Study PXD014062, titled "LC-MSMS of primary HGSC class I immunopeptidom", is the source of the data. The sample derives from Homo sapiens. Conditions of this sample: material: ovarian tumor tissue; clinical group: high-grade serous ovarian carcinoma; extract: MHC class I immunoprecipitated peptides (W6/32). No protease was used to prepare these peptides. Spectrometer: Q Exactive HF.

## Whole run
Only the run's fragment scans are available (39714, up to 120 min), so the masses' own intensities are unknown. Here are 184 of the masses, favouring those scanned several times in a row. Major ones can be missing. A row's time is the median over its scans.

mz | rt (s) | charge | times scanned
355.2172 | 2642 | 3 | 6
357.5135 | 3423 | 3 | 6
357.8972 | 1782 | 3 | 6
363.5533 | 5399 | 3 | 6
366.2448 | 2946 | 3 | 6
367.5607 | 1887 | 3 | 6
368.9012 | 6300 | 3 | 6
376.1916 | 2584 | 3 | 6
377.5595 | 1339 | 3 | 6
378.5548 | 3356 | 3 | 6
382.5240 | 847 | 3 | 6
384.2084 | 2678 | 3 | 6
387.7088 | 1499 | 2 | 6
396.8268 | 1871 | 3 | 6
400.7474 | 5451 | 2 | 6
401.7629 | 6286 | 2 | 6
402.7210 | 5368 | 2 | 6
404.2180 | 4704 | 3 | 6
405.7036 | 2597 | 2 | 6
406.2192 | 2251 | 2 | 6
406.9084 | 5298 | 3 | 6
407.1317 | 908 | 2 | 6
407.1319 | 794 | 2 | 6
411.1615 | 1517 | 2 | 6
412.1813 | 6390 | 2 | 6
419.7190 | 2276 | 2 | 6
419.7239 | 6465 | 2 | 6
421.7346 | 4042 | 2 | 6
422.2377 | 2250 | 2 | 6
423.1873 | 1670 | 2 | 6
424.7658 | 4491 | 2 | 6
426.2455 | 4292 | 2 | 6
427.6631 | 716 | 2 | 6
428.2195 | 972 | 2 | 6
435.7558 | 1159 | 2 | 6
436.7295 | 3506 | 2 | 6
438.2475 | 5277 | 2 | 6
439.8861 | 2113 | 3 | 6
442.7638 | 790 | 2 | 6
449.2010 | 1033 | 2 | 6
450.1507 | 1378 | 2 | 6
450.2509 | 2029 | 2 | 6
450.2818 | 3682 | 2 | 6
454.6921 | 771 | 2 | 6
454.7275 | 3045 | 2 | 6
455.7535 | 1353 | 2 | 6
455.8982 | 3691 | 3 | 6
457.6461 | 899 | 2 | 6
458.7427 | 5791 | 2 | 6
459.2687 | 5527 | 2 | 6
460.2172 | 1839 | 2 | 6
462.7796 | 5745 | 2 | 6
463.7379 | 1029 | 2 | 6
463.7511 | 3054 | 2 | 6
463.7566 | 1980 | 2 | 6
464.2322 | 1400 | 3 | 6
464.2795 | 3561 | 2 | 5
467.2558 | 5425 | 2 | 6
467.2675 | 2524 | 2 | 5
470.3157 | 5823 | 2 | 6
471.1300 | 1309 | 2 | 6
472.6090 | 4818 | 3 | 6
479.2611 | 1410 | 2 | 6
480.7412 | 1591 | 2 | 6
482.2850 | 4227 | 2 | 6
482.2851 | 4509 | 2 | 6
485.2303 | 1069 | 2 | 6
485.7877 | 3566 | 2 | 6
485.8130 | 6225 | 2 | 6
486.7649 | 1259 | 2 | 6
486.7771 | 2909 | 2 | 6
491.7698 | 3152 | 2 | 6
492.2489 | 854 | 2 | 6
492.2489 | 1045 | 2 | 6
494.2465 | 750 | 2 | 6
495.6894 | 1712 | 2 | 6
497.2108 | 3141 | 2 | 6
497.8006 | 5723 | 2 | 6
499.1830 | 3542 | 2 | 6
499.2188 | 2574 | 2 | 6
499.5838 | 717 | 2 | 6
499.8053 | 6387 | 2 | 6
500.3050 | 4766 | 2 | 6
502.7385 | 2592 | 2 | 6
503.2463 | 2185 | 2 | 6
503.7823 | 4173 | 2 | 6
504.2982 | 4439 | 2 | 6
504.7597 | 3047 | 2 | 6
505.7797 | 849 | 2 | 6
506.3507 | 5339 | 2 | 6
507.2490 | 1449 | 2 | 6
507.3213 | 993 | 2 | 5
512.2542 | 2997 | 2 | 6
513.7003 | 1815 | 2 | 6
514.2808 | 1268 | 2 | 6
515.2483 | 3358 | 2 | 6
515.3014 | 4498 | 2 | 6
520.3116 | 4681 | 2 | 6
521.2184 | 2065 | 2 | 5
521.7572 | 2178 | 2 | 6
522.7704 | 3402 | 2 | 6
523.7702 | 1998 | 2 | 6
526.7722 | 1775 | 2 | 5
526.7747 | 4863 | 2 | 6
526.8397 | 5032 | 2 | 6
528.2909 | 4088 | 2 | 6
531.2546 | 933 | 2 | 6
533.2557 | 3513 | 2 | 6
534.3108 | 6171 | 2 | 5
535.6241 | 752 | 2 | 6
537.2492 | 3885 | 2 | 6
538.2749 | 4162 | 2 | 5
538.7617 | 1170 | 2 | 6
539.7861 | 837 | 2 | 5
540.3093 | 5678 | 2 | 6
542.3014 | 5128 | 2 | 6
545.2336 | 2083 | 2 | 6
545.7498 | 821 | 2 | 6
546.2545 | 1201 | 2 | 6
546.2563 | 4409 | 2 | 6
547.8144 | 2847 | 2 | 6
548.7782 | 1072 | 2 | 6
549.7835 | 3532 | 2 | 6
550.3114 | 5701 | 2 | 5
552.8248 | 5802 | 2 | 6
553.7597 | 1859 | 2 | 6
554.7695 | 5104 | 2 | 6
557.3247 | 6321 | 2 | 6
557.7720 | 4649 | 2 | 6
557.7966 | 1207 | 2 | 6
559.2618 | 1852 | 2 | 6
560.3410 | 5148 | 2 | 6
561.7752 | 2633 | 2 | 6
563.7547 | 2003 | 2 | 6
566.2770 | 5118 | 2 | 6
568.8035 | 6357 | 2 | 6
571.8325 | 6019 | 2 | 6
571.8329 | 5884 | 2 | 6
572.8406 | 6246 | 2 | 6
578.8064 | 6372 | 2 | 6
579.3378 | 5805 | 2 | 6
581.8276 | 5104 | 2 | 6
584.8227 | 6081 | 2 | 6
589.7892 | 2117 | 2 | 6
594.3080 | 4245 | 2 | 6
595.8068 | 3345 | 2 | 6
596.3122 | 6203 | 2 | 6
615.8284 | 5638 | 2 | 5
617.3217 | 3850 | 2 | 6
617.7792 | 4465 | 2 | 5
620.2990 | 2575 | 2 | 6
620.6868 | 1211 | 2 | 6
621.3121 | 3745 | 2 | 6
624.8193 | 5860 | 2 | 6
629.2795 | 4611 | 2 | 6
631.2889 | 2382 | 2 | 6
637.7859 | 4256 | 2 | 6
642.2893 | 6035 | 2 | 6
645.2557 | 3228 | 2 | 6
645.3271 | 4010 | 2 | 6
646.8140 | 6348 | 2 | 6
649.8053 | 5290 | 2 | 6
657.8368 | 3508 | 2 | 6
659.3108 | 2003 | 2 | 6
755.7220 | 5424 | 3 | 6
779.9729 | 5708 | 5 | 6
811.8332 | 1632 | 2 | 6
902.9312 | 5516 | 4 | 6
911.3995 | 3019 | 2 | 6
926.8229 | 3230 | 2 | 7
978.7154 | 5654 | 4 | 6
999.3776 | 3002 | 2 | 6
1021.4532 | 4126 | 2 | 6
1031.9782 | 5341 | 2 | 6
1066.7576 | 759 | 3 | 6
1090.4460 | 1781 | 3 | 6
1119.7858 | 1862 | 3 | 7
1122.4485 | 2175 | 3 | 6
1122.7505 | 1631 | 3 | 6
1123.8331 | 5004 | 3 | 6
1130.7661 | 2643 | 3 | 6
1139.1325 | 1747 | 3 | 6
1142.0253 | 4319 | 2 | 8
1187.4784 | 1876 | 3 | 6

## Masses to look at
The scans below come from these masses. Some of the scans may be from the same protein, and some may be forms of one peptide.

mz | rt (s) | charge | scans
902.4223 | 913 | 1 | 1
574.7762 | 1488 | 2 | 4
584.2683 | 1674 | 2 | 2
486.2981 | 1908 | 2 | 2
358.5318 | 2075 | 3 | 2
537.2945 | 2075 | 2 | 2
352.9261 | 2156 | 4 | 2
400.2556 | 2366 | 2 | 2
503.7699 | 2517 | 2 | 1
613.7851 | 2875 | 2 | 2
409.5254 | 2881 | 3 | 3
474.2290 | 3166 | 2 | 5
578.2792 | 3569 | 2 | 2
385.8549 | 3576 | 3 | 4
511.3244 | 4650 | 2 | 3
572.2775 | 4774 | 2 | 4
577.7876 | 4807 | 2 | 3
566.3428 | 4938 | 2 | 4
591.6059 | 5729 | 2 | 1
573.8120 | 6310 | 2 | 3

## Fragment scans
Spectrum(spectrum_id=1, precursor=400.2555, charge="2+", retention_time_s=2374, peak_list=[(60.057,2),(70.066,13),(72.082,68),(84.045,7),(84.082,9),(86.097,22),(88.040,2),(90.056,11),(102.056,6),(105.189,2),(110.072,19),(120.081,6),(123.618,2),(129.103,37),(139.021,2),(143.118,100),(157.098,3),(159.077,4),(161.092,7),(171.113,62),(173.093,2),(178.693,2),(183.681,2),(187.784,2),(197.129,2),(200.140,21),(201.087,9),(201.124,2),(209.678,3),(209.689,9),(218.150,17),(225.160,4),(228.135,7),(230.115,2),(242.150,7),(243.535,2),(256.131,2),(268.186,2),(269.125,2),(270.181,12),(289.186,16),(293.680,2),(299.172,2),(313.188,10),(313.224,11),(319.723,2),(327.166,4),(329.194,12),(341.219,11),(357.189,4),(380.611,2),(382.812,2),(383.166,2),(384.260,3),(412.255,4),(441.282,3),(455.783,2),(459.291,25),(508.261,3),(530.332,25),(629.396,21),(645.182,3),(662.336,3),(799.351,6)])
First choice: AVVAGIAKA 99%
Interpreted peaks: V immonium = 72.08, K-NH3 immonium = 84.08, L/I immonium = 86.10, y1 = 90.06, a2 = 143.12, b2 = 171.11, y2-H2O = 200.14, y2-NH3 = 201.12, y2 = 218.15, internal VAG = 228.14, internal AGI = 242.15, b3 = 270.18, y3 = 289.19, internal AGIA = 313.19, a4 = 313.22, b4 = 341.22, y4-H2O = 384.26, y5 = 459.29, y6 = 530.33, y7 = 629.40

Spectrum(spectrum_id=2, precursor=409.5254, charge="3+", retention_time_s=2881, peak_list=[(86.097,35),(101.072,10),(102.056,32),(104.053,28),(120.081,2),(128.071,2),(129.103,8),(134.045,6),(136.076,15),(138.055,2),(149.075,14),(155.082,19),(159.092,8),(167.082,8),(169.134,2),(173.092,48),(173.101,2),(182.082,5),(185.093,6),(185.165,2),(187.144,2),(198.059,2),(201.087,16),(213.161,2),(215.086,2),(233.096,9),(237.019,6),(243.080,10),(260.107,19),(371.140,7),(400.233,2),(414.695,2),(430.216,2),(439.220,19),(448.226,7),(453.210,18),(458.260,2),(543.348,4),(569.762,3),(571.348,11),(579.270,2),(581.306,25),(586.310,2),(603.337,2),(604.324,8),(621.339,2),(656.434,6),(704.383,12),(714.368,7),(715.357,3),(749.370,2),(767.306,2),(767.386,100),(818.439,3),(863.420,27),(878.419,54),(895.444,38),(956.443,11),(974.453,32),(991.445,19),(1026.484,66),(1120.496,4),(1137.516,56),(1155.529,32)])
First choice: AEMQWKRDY 99%
Interpreted peaks: Q immonium = 101.07, E immonium = 102.06, M immonium = 104.05, Y immonium = 136.08, W immonium = 159.09, a2 = 173.09, y1 = 182.08, b2 = 201.09, internal MQ = 260.11, internal KRD = 400.23, y6-H2O(2+) = 439.22, y6(2+) = 448.23, y3 = 453.21, y4 = 581.31, internal WKRD = 586.31, y5-H2O = 749.37, y5 = 767.39, y6-NH3 = 878.42, y6 = 895.44, y7 = 1026.48, y8-H2O = 1137.52, y8 = 1155.53

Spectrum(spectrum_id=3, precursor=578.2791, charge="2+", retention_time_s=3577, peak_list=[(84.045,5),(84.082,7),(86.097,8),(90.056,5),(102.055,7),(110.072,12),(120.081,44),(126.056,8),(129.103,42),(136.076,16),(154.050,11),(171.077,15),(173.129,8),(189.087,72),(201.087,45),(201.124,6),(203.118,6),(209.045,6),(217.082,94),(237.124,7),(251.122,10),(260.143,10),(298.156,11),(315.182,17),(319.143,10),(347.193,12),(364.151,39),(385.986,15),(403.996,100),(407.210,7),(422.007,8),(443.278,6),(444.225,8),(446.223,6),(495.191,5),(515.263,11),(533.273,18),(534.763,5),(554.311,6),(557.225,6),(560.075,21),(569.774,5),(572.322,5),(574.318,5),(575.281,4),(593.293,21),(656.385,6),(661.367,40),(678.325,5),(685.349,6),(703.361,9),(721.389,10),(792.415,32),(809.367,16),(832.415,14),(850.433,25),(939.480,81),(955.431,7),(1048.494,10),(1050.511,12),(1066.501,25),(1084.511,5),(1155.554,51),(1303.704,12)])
First choice: SEFMKWKEA 99%
Interpreted peaks: E-H2O immonium = 84.05, K-NH3 immonium = 84.08, y1 = 90.06, E immonium = 102.06, F immonium = 120.08, a2 = 189.09, y2-H2O = 201.09, b2 = 217.08, internal MK = 260.14, internal KW = 315.18, y3 = 347.19, b3 = 364.15, internal FMK = 407.21, internal KWK = 443.28, internal WKE = 444.23, internal MKW = 446.22, b4 = 495.19, y4-H2O = 515.26, y4 = 533.27, y8(2+) = 534.76, internal KWKE = 572.32, internal MKWK = 574.32, internal FMKW = 593.29, y5 = 661.37, y6 = 792.42, b6 = 809.37, y7 = 939.48, b8-H2O = 1048.49, y8-H2O = 1050.51, b8 = 1066.50, precursor = 1155.55

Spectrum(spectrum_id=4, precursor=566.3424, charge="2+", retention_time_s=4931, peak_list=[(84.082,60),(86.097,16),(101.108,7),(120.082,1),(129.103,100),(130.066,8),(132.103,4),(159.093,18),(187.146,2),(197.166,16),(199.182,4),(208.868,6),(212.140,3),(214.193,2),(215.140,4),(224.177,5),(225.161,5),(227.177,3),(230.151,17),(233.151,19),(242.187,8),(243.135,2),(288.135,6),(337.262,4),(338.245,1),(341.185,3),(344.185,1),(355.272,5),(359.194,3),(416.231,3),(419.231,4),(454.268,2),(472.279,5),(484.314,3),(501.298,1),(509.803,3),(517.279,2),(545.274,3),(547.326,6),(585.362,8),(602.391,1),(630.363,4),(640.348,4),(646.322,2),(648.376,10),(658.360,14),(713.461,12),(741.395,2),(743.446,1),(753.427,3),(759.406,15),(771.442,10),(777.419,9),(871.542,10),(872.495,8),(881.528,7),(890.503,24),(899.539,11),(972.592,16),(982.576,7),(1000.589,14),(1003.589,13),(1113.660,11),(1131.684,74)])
First choice: KLLETKWTL 99%
Interpreted peaks: K-NH3 immonium = 84.08, L/I immonium = 86.10, a1 = 101.11, y1 = 132.10, W immonium = 159.09, a2 = 214.19, y2-H2O = 215.14, b2-H2O = 224.18, b2-NH3 = 225.16, y2 = 233.15, b2 = 242.19, b3-H2O = 337.26, b3-NH3 = 338.25, internal ETK-H2O = 341.19, internal LET = 344.19, b3 = 355.27, internal ETK = 359.19, internal TKW = 416.23, y3 = 419.23, internal LETK = 472.28, b4 = 484.31, internal TKWT = 517.28, internal ETKW = 545.27, y4 = 547.33, b5 = 585.36, y5-H2O = 630.36, y5 = 648.38, b6 = 713.46, y6-H2O = 759.41, y6 = 777.42, a7 = 871.54, y7-H2O = 872.50, b7-H2O = 881.53, y7 = 890.50, b7 = 899.54, a8 = 972.59, b8-H2O = 982.58, b8 = 1000.59, y8 = 1003.59, precursor = 1131.68

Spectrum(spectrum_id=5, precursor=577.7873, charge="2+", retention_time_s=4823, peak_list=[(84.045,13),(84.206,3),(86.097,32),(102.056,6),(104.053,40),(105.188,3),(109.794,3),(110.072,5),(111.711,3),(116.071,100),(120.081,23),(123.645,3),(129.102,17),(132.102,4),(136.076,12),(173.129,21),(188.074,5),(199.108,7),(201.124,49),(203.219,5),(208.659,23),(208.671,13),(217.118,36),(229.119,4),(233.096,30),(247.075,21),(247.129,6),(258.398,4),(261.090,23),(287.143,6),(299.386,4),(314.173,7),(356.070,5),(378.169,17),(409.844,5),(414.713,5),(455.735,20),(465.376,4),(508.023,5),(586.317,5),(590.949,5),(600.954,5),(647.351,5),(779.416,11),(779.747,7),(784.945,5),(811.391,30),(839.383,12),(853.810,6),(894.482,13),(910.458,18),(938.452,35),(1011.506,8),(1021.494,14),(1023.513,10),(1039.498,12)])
First choice: MEFQRFVTP 99%
Interpreted peaks: E-H2O immonium = 84.05, E immonium = 102.06, M immonium = 104.05, y1 = 116.07, F immonium = 120.08, internal VT-CO = 173.13, y2-H2O = 199.11, internal VT = 201.12, y2 = 217.12, a2 = 233.10, b2 = 261.09, a6 = 811.39, b6 = 839.38, y7 = 894.48, a7 = 910.46, b7 = 938.45, a8 = 1011.51, b8-H2O = 1021.49, y8 = 1023.51, b8 = 1039.50

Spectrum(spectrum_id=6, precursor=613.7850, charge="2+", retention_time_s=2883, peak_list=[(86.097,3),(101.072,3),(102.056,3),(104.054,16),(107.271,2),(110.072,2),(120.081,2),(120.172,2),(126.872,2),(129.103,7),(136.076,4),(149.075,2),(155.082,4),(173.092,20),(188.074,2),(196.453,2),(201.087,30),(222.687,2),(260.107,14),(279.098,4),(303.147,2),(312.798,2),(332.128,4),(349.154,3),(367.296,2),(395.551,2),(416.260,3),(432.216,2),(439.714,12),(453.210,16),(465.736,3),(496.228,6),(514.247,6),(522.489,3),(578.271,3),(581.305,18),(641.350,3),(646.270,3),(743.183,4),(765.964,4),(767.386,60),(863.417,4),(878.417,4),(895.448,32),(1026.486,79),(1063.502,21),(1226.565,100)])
Same neutral mass as scan 2, in a different charge state and at about the same time. Shared peaks include scan 2's b2, y3, y4, y5, y6 and y7.
First choice: AEMQWKRDY 99%
Interpreted peaks: Q immonium = 101.07, E immonium = 102.06, M immonium = 104.05, Y immonium = 136.08, a2 = 173.09, b2 = 201.09, internal MQ = 260.11, y2-H2O = 279.10, b3 = 332.13, y6-NH3(2+) = 439.71, y3 = 453.21, b7(2+) = 465.74, b8-H2O(2+) = 514.25, y8(2+) = 578.27, y4 = 581.31, b5 = 646.27, y5 = 767.39, y6-NH3 = 878.42, y6 = 895.45, y7 = 1026.49, precursor = 1226.57

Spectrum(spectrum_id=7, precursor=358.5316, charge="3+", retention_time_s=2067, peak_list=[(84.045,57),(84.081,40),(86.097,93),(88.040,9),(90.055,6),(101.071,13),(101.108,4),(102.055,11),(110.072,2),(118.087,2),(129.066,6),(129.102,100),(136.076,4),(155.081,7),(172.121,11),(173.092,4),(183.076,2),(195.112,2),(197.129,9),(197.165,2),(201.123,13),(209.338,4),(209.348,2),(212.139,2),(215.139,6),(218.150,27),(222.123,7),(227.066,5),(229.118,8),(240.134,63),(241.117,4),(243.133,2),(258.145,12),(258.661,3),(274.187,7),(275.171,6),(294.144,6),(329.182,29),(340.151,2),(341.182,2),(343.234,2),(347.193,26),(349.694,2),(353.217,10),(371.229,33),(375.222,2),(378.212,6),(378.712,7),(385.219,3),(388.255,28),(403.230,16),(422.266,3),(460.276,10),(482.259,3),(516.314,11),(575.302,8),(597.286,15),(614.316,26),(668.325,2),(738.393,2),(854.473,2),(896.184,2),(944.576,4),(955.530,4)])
First choice: KEIQDLEKA 99%
Interpreted peaks: E-H2O immonium = 84.05, K-NH3 immonium = 84.08, L/I immonium = 86.10, D immonium = 88.04, y1 = 90.06, Q immonium = 101.07, a1 = 101.11, E immonium = 102.06, y2-NH3 = 201.12, internal EI-CO = 215.14, y2 = 218.15, internal DL = 229.12, b2-H2O = 240.13, b2-NH3 = 241.12, internal EI = 243.13, b2 = 258.15, y3-H2O = 329.18, a3 = 343.23, y3 = 347.19, b3-H2O = 353.22, b3 = 371.23, y4 = 460.28, b4-NH3 = 482.26, y5 = 575.30, b5-NH3 = 597.29, b5 = 614.32

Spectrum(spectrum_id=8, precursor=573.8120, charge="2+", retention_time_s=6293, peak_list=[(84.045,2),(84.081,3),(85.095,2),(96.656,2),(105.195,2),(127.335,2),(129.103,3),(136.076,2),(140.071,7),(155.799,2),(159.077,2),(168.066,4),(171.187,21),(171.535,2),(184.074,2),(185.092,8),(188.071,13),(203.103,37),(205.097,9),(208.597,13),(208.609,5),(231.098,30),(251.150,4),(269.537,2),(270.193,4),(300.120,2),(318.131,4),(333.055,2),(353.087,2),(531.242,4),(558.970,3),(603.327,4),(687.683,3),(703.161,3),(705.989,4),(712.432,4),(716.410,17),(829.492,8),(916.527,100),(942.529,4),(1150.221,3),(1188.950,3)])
First choice: TESLLRLEW 99%
Interpreted peaks: E-H2O immonium = 84.05, a2 = 203.10, y1 = 205.10, b2 = 231.10, internal LR = 270.19, b3-H2O = 300.12, b3 = 318.13, y4 = 603.33, y5 = 716.41, y6 = 829.49, y7 = 916.53, b8 = 942.53

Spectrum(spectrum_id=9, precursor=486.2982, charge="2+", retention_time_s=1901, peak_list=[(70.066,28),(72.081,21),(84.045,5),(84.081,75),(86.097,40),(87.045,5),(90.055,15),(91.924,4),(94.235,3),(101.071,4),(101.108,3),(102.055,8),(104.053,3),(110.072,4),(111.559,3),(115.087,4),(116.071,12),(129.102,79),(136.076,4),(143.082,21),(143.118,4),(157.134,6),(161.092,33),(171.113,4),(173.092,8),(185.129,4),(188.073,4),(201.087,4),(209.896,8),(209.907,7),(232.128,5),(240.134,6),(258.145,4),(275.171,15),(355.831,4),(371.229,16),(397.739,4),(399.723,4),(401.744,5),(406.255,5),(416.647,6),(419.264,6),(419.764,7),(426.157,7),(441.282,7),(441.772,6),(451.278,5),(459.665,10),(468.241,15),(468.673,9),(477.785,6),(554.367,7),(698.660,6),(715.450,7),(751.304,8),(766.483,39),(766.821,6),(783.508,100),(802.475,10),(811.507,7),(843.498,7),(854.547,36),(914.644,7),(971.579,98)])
First choice: KELKQLAAA 99%
Interpreted peaks: E-H2O immonium = 84.05, K-NH3 immonium = 84.08, L/I immonium = 86.10, y1 = 90.06, Q immonium = 101.07, a1 = 101.11, E immonium = 102.06, y2-H2O = 143.08, y2 = 161.09, y3 = 232.13, b2-H2O = 240.13, b2 = 258.15, b3 = 371.23, b7-NH3(2+) = 397.74, b7(2+) = 406.26, b8(2+) = 441.77, precursor-NH3(2+) = 477.79, a7 = 783.51, b7 = 811.51, y8 = 843.50

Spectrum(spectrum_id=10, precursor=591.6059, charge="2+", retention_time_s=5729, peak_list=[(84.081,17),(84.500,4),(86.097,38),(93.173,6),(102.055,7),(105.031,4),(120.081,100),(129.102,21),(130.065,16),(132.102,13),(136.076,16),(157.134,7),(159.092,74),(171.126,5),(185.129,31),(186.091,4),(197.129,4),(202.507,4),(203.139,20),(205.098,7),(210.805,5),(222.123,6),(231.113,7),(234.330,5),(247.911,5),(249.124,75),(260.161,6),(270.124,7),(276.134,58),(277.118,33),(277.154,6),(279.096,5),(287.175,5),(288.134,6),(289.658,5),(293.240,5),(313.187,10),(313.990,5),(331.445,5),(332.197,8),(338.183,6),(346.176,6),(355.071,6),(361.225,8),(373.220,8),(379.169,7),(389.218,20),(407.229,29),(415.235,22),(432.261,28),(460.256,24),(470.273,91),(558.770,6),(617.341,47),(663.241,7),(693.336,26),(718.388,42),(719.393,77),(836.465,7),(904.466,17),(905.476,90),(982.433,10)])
First choice: not identified
A peptide near this m/z would explain some peaks: FEWTFPTRP (2+, m/z 590.79): b2 = 277.12, y3 = 373.22, y4 = 470.27, y5 = 617.34, y6 = 718.39, y7 = 904.47

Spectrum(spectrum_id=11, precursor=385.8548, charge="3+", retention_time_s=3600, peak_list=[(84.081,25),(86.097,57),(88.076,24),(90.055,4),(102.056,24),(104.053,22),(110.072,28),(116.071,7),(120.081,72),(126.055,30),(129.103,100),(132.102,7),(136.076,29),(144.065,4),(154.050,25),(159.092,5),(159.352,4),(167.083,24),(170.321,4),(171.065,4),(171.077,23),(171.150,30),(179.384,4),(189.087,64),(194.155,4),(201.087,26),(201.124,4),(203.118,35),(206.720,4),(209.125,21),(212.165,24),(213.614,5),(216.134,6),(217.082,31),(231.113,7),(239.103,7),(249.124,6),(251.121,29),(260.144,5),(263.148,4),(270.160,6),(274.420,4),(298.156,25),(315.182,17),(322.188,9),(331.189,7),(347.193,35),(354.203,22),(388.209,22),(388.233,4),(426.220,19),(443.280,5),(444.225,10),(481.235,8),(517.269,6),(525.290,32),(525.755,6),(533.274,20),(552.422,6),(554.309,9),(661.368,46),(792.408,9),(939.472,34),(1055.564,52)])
The same neutral mass as scan 3, at another charge and at about the same time. Shared peaks include that scan's b2, y1, y3, y4, y5, y6 and y7.
First choice: SEFMKWKEA 99%
Interpreted peaks: K-NH3 immonium = 84.08, y1 = 90.06, E immonium = 102.06, M immonium = 104.05, F immonium = 120.08, W immonium = 159.09, a2 = 189.09, y2-H2O = 201.09, b2 = 217.08, y5(2+) = 331.19, y3 = 347.19, internal KWK = 443.28, internal WKE = 444.23, y8-H2O(2+) = 525.76, y4 = 533.27, y5 = 661.37, y6 = 792.41, y7 = 939.47

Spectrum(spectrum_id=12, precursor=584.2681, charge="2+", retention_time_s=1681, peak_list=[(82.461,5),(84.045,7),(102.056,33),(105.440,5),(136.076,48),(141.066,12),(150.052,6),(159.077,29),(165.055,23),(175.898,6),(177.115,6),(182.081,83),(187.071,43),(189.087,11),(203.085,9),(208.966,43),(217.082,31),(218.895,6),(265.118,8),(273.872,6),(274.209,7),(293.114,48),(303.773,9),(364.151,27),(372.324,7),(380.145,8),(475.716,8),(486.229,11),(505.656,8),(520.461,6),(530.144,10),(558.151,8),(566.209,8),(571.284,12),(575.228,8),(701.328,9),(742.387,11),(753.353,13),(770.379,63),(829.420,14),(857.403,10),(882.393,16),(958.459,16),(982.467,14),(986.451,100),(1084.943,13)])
First choice: GEVERAQSEY 99%
Interpreted peaks: E-H2O immonium = 84.05, E immonium = 102.06, Y immonium = 136.08, a2 = 159.08, y1 = 182.08, b2 = 187.07, internal SE-CO = 189.09, internal SE = 217.08, y2-H2O = 293.11, y3-H2O = 380.15, b5 = 571.28, a7 = 742.39, y6 = 753.35, b7 = 770.38, a8 = 829.42, b8 = 857.40, y7 = 882.39, a9 = 958.46, b9 = 986.45

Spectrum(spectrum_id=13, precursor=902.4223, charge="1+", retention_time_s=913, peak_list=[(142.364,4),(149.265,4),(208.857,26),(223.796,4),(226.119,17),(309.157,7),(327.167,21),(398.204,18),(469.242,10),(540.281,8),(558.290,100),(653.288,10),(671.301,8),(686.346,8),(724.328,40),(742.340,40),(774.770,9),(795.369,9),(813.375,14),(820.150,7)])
First choice: SEQPQTAAA 99%
Interpreted peaks: internal QP = 226.12, internal PQT-H2O = 309.16, internal PQT = 327.17, internal PQTA = 398.20, internal PQTAA = 469.24, y6-H2O = 540.28, y6 = 558.29, b6-H2O = 653.29, b6 = 671.30, y7 = 686.35, b7-H2O = 724.33, b7 = 742.34, b8-H2O = 795.37, b8 = 813.38

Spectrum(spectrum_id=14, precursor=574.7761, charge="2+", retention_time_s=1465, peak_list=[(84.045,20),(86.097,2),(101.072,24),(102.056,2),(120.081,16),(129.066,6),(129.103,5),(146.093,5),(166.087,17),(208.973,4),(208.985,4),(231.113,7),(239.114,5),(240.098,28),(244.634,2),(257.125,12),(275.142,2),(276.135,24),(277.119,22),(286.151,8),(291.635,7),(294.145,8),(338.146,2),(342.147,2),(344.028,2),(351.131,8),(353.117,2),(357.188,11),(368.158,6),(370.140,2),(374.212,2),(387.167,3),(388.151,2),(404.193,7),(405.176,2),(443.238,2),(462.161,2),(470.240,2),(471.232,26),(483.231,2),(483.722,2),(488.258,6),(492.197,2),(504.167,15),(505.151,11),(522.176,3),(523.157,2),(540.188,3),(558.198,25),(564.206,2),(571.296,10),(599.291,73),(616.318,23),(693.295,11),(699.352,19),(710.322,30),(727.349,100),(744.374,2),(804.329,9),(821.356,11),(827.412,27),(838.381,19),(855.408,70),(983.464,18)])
First choice: REANQQQQF 99%
Interpreted peaks: E-H2O immonium = 84.05, Q immonium = 101.07, E immonium = 102.06, F immonium = 120.08, y1 = 166.09, internal QQ = 257.13, y2-H2O = 276.14, y2-NH3 = 277.12, b2 = 286.15, b5-NH3(2+) = 291.64, y2 = 294.15, b3 = 357.19, y3-H2O = 404.19, y3-NH3 = 405.18, a4 = 443.24, b4 = 471.23, b8-H2O(2+) = 483.23, b8-NH3(2+) = 483.72, a5 = 571.30, b5 = 599.29, a6 = 699.35, b6-NH3 = 710.32, b6 = 727.35, a7 = 827.41, b7-NH3 = 838.38, b7 = 855.41, b8 = 983.46

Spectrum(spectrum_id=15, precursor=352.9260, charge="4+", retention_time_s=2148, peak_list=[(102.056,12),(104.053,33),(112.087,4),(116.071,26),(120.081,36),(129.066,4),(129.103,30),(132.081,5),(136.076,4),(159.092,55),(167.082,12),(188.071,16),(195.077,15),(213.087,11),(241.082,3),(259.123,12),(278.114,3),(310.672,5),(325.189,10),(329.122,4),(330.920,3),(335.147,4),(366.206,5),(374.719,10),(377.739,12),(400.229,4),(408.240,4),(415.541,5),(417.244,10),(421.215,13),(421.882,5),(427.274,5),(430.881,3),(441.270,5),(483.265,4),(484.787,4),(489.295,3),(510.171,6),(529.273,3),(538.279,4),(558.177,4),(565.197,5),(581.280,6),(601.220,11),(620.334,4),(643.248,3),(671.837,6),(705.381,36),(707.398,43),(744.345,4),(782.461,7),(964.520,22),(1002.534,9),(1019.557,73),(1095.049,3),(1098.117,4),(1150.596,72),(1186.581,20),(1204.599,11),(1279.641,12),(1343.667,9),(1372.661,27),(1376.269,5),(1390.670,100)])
First choice: EEMRDKMRKW 99%
Interpreted peaks: a1 = 102.06, M immonium = 104.05, R-NH3 immonium = 112.09, W immonium = 159.09, b2-H2O = 241.08, y4(2+) = 310.67, y5-NH3(2+) = 366.21, y5(2+) = 374.72, internal RDK = 400.23, y3 = 489.30, y4 = 620.33, b5-H2O = 643.25, y7-NH3 = 1002.53, y7 = 1019.56, y8 = 1150.60, b9-H2O = 1186.58, b9 = 1204.60, y9 = 1279.64

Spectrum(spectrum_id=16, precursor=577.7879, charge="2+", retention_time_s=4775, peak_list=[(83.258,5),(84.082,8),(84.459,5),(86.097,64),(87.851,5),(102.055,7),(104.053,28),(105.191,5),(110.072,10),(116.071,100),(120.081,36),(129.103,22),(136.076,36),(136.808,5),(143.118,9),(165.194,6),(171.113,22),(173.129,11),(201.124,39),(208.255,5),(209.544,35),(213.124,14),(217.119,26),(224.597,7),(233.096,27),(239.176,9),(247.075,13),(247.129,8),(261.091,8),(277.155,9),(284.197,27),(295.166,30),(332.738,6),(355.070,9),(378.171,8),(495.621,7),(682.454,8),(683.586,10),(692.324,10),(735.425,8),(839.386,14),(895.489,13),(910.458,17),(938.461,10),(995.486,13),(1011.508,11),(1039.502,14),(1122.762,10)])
Same precursor as scan 5. The peaks in common include that scan's b2, b6, b7, b8, y1 and y2.
First choice: MEFQRFVTP 98%
Interpreted peaks: E immonium = 102.06, M immonium = 104.05, y1 = 116.07, F immonium = 120.08, y2 = 217.12, a2 = 233.10, b2 = 261.09, b5 = 692.32, b6 = 839.39, a7 = 910.46, b7 = 938.46, a8 = 1011.51, b8 = 1039.50

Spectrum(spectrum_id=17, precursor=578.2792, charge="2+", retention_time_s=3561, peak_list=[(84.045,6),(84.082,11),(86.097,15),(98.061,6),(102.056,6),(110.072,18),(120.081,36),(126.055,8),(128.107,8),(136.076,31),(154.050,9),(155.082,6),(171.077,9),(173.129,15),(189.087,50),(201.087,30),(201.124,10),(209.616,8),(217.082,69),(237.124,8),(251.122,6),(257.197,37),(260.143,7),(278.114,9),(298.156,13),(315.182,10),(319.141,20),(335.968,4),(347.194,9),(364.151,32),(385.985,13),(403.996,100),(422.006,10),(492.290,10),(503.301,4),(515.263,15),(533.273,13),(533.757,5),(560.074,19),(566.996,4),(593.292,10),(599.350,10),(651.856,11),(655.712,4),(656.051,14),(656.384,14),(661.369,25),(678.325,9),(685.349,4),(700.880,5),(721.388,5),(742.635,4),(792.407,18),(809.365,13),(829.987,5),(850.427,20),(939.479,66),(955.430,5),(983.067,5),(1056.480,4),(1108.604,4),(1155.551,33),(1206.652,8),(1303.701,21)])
The same precursor as scan 3 and at about the same time. Recurring here: scan 3's b2, b3, b6, y3, y4, y5, y6 and y7.
First choice: SEFMKWKEA 99%
Interpreted peaks: E-H2O immonium = 84.05, K-NH3 immonium = 84.08, E immonium = 102.06, F immonium = 120.08, a2 = 189.09, y2-H2O = 201.09, b2 = 217.08, y3 = 347.19, b3 = 364.15, y4-H2O = 515.26, y4 = 533.27, b8(2+) = 533.76, internal FMKW = 593.29, y5 = 661.37, y6 = 792.41, b6 = 809.37, y7 = 939.48, precursor = 1155.55

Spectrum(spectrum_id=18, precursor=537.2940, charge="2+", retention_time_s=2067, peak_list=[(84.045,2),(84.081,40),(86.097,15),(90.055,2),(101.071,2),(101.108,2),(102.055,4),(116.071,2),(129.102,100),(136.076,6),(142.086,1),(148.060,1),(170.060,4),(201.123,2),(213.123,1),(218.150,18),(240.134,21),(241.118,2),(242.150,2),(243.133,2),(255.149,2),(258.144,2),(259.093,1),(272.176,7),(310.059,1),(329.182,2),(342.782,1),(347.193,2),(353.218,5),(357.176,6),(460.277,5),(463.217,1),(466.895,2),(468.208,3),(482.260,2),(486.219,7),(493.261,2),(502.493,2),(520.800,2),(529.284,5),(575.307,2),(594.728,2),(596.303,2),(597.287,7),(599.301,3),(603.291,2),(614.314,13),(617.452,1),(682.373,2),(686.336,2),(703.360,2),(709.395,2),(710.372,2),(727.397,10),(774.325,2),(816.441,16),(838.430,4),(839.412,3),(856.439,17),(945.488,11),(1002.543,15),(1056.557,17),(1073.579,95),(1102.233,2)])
Same neutral mass as scan 7, in a different charge state and at about the same time. Recurring here: scan 7's b2, b5, y1, y2, y3, y4 and y5.
First choice: KEIQDLEKA 99%
Interpreted peaks: E-H2O immonium = 84.05, K-NH3 immonium = 84.08, L/I immonium = 86.10, y1 = 90.06, Q immonium = 101.07, a1 = 101.11, E immonium = 102.06, y2-NH3 = 201.12, y2 = 218.15, b2-H2O = 240.13, b2-NH3 = 241.12, b2 = 258.14, y3-H2O = 329.18, y3 = 347.19, b3-H2O = 353.22, internal IQD = 357.18, y4 = 460.28, b4-NH3 = 482.26, internal EIQD = 486.22, y5 = 575.31, b5-H2O = 596.30, b5-NH3 = 597.29, b5 = 614.31, y6-NH3 = 686.34, y6 = 703.36, b6-H2O = 709.40, b6-NH3 = 710.37, b6 = 727.40, y7 = 816.44, b7-H2O = 838.43, b7-NH3 = 839.41, b7 = 856.44, y8 = 945.49, precursor = 1073.58

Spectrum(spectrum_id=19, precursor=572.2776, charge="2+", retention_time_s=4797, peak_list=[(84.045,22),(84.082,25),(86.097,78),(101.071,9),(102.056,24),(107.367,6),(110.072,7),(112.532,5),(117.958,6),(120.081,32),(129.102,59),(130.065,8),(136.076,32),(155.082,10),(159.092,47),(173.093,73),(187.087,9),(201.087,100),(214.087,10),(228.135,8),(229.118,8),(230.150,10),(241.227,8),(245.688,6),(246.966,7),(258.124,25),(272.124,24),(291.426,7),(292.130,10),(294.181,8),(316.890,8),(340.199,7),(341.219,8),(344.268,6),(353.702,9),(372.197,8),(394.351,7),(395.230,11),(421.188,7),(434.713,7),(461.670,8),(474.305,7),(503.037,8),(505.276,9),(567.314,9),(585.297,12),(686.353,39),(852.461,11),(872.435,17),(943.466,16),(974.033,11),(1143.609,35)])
First choice: AEAWYQTKF 99%
Interpreted peaks: E-H2O immonium = 84.05, K-NH3 immonium = 84.08, Q immonium = 101.07, E immonium = 102.06, F immonium = 120.08, Y immonium = 136.08, W immonium = 159.09, a2 = 173.09, b2 = 201.09, internal TK = 230.15, internal AW = 258.12, b3 = 272.12, internal YQ = 292.13, y2 = 294.18, y3 = 395.23, internal AWY = 421.19, y4-H2O = 505.28, y5 = 686.35, y6 = 872.44, y7 = 943.47

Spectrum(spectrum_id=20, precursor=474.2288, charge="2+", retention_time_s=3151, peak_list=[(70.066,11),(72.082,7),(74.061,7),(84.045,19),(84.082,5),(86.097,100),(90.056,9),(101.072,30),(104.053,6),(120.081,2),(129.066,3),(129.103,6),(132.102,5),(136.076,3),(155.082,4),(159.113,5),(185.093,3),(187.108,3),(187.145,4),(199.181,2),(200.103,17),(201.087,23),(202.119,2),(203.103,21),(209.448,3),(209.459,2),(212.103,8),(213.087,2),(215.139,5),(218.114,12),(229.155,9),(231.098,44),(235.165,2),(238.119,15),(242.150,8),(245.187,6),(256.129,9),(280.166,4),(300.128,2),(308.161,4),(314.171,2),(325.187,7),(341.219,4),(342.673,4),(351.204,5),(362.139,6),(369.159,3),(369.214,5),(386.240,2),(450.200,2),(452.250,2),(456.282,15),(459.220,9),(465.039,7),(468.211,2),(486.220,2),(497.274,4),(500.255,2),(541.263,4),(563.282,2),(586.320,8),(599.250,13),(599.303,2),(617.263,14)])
First choice: TEMPGTLQA 99%
Interpreted peaks: P immonium = 70.07, a1 = 74.06, E-H2O immonium = 84.05, L/I immonium = 86.10, y1 = 90.06, Q immonium = 101.07, M immonium = 104.05, internal PG = 155.08, internal TL-CO = 187.15, y2-H2O = 200.10, y2-NH3 = 201.09, a2 = 203.10, b2-H2O = 213.09, internal TL = 215.14, y2 = 218.11, b2 = 231.10, internal PGT-H2O = 238.12, internal LQ = 242.15, internal PGT = 256.13, y3-NH3 = 314.17, b3 = 362.14, internal PGTL = 369.21, internal PGTLQ = 497.27, y6 = 586.32, b6-H2O = 599.25, b6 = 617.26

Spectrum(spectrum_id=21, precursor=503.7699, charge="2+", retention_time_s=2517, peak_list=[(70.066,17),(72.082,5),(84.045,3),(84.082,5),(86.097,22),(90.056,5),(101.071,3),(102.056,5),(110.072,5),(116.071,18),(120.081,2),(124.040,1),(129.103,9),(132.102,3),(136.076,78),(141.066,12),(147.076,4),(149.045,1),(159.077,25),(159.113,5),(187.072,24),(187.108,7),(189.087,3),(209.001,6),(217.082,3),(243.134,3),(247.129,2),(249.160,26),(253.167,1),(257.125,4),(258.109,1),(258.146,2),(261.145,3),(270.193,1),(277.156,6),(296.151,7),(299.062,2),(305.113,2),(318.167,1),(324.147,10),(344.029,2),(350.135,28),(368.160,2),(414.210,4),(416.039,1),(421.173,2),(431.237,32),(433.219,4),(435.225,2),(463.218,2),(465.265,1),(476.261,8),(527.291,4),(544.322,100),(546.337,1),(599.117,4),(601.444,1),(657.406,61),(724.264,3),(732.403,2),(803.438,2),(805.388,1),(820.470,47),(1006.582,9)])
First choice: GEYIIRQGA 99%
Interpreted peaks: E-H2O immonium = 84.05, L/I immonium = 86.10, y1 = 90.06, Q immonium = 101.07, E immonium = 102.06, Y immonium = 136.08, y2 = 147.08, a2 = 159.08, b2 = 187.07, internal YI-CO = 249.16, y3-H2O = 257.13, y3-NH3 = 258.11, internal IR = 270.19, internal YI = 277.16, b3 = 350.14, y4-NH3 = 414.21, y4 = 431.24, a4 = 435.23, b4 = 463.22, y5-NH3 = 527.29, y5 = 544.32, internal YIIR = 546.34, y6 = 657.41, b6 = 732.40, y7-NH3 = 803.44, y7 = 820.47

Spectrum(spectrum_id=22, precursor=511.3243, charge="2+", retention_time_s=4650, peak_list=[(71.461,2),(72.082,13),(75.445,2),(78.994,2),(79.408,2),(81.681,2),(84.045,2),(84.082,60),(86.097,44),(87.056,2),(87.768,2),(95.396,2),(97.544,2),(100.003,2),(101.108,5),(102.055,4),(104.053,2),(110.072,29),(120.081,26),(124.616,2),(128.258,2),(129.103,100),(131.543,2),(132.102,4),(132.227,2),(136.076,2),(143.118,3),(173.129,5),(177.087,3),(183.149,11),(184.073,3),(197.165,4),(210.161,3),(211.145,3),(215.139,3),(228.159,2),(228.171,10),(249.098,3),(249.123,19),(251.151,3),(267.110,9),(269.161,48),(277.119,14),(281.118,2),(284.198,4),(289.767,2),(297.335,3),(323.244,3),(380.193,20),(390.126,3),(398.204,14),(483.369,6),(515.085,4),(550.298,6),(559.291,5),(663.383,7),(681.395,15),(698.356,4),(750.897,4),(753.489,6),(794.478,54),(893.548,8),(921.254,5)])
First choice: KVIGIIEHL 99%
Interpreted peaks: V immonium = 72.08, E-H2O immonium = 84.05, K-NH3 immonium = 84.08, L/I immonium = 86.10, a1 = 101.11, E immonium = 102.06, H immonium = 110.07, y1 = 132.10, b2-H2O = 210.16, b2-NH3 = 211.15, b2 = 228.17, internal EH-H2O = 249.10, y2-H2O = 251.15, internal EH = 267.11, y2 = 269.16, internal IGI = 284.20, b3-H2O = 323.24, y3-H2O = 380.19, y3 = 398.20, y6-H2O = 663.38, y6 = 681.40, b7 = 753.49, y7 = 794.48, y8 = 893.55

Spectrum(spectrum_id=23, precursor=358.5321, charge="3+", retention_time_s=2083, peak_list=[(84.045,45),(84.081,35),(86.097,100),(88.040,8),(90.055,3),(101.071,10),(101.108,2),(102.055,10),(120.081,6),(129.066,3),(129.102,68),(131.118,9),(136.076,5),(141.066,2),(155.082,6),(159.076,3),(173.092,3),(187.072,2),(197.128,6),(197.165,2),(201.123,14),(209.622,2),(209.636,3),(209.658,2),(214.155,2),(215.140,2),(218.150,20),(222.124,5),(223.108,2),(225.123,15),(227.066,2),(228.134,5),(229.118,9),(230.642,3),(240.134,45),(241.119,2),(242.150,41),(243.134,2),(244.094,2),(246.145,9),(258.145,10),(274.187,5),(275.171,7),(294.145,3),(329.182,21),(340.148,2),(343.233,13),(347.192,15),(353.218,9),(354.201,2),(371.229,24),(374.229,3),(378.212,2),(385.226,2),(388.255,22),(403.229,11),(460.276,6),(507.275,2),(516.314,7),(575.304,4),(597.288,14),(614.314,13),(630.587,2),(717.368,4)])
Same neutral mass as scan 18, at another charge and at about the same time. The peaks in common include that scan's b2, b5, y1, y2, y3, y4 and y5.
First choice: KEIQDLEKA 99%
Interpreted peaks: E-H2O immonium = 84.05, K-NH3 immonium = 84.08, L/I immonium = 86.10, D immonium = 88.04, y1 = 90.06, Q immonium = 101.07, a1 = 101.11, E immonium = 102.06, y2-NH3 = 201.12, internal IQ-CO = 214.16, internal EI-CO = 215.14, y2 = 218.15, internal EI-H2O = 225.12, internal DL = 229.12, y4(2+) = 230.64, b2-H2O = 240.13, b2-NH3 = 241.12, internal IQ = 242.15, internal EI = 243.13, internal QD = 244.09, b2 = 258.15, y3-H2O = 329.18, a3 = 343.23, y3 = 347.19, b3-H2O = 353.22, b3-NH3 = 354.20, b3 = 371.23, y4 = 460.28, y5 = 575.30, b5-NH3 = 597.29, b5 = 614.31

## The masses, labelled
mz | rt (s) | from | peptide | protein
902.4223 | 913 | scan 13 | SEQPQTAAA | ATP6V1H
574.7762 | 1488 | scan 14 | REANQQQQF | SPTAN1
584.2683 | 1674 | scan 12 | GEVERAQSEY | SPTBN2
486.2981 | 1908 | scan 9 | KELKQLAAA | SPTAN1
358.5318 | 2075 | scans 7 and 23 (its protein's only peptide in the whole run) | KEIQDLEKA | PALMD (rests on one peptide)
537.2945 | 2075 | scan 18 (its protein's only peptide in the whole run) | KEIQDLEKA | PALMD (rests on one peptide)
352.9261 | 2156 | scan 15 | EEMRDKMRKW | EMC2
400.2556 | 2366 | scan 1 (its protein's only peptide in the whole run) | AVVAGIAKA | GART (rests on one peptide)
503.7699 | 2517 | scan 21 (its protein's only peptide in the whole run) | GEYIIRQGA | PRKG1 (rests on one peptide)
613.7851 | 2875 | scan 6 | AEMQWKRDY | NDUFB10
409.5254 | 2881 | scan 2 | AEMQWKRDY | NDUFB10
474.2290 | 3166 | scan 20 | TEMPGTLQA | SPTBN2
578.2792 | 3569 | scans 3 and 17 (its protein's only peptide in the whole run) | SEFMKWKEA | RTF1 (rests on one peptide)
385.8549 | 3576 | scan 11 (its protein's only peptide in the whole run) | SEFMKWKEA | RTF1 (rests on one peptide)
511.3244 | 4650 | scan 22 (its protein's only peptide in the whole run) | KVIGIIEHL | LIG4 (rests on one peptide)
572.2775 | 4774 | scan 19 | AEAWYQTKF | KRT7 (or a close relative)
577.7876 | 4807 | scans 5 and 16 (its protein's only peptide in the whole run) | MEFQRFVTP | POLE3 (rests on one peptide)
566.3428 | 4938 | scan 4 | KLLETKWTL | KRT7 (or a close relative)
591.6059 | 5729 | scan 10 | unknown | -
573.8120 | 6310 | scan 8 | TESLLRLEW | THADA

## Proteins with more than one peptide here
- Scans 4 and 19: 2 peptides of Keratin, type II cytoskeletal 7 (KRT7, P08729). These scans cover residues 117-125 and 279-287 of its 469 residues.
- Scans 9 and 14: 2 peptides of Spectrin alpha chain, non-erythrocytic 1 (SPTAN1, Q13813). These scans cover residues 675-683 and 1853-1861 of its 2472 residues.
- Scans 12 and 20: 2 peptides of Spectrin beta chain, non-erythrocytic 2 (SPTBN2, O15020). These scans cover residues 1112-1121 and 1198-1206 of its 2390 residues.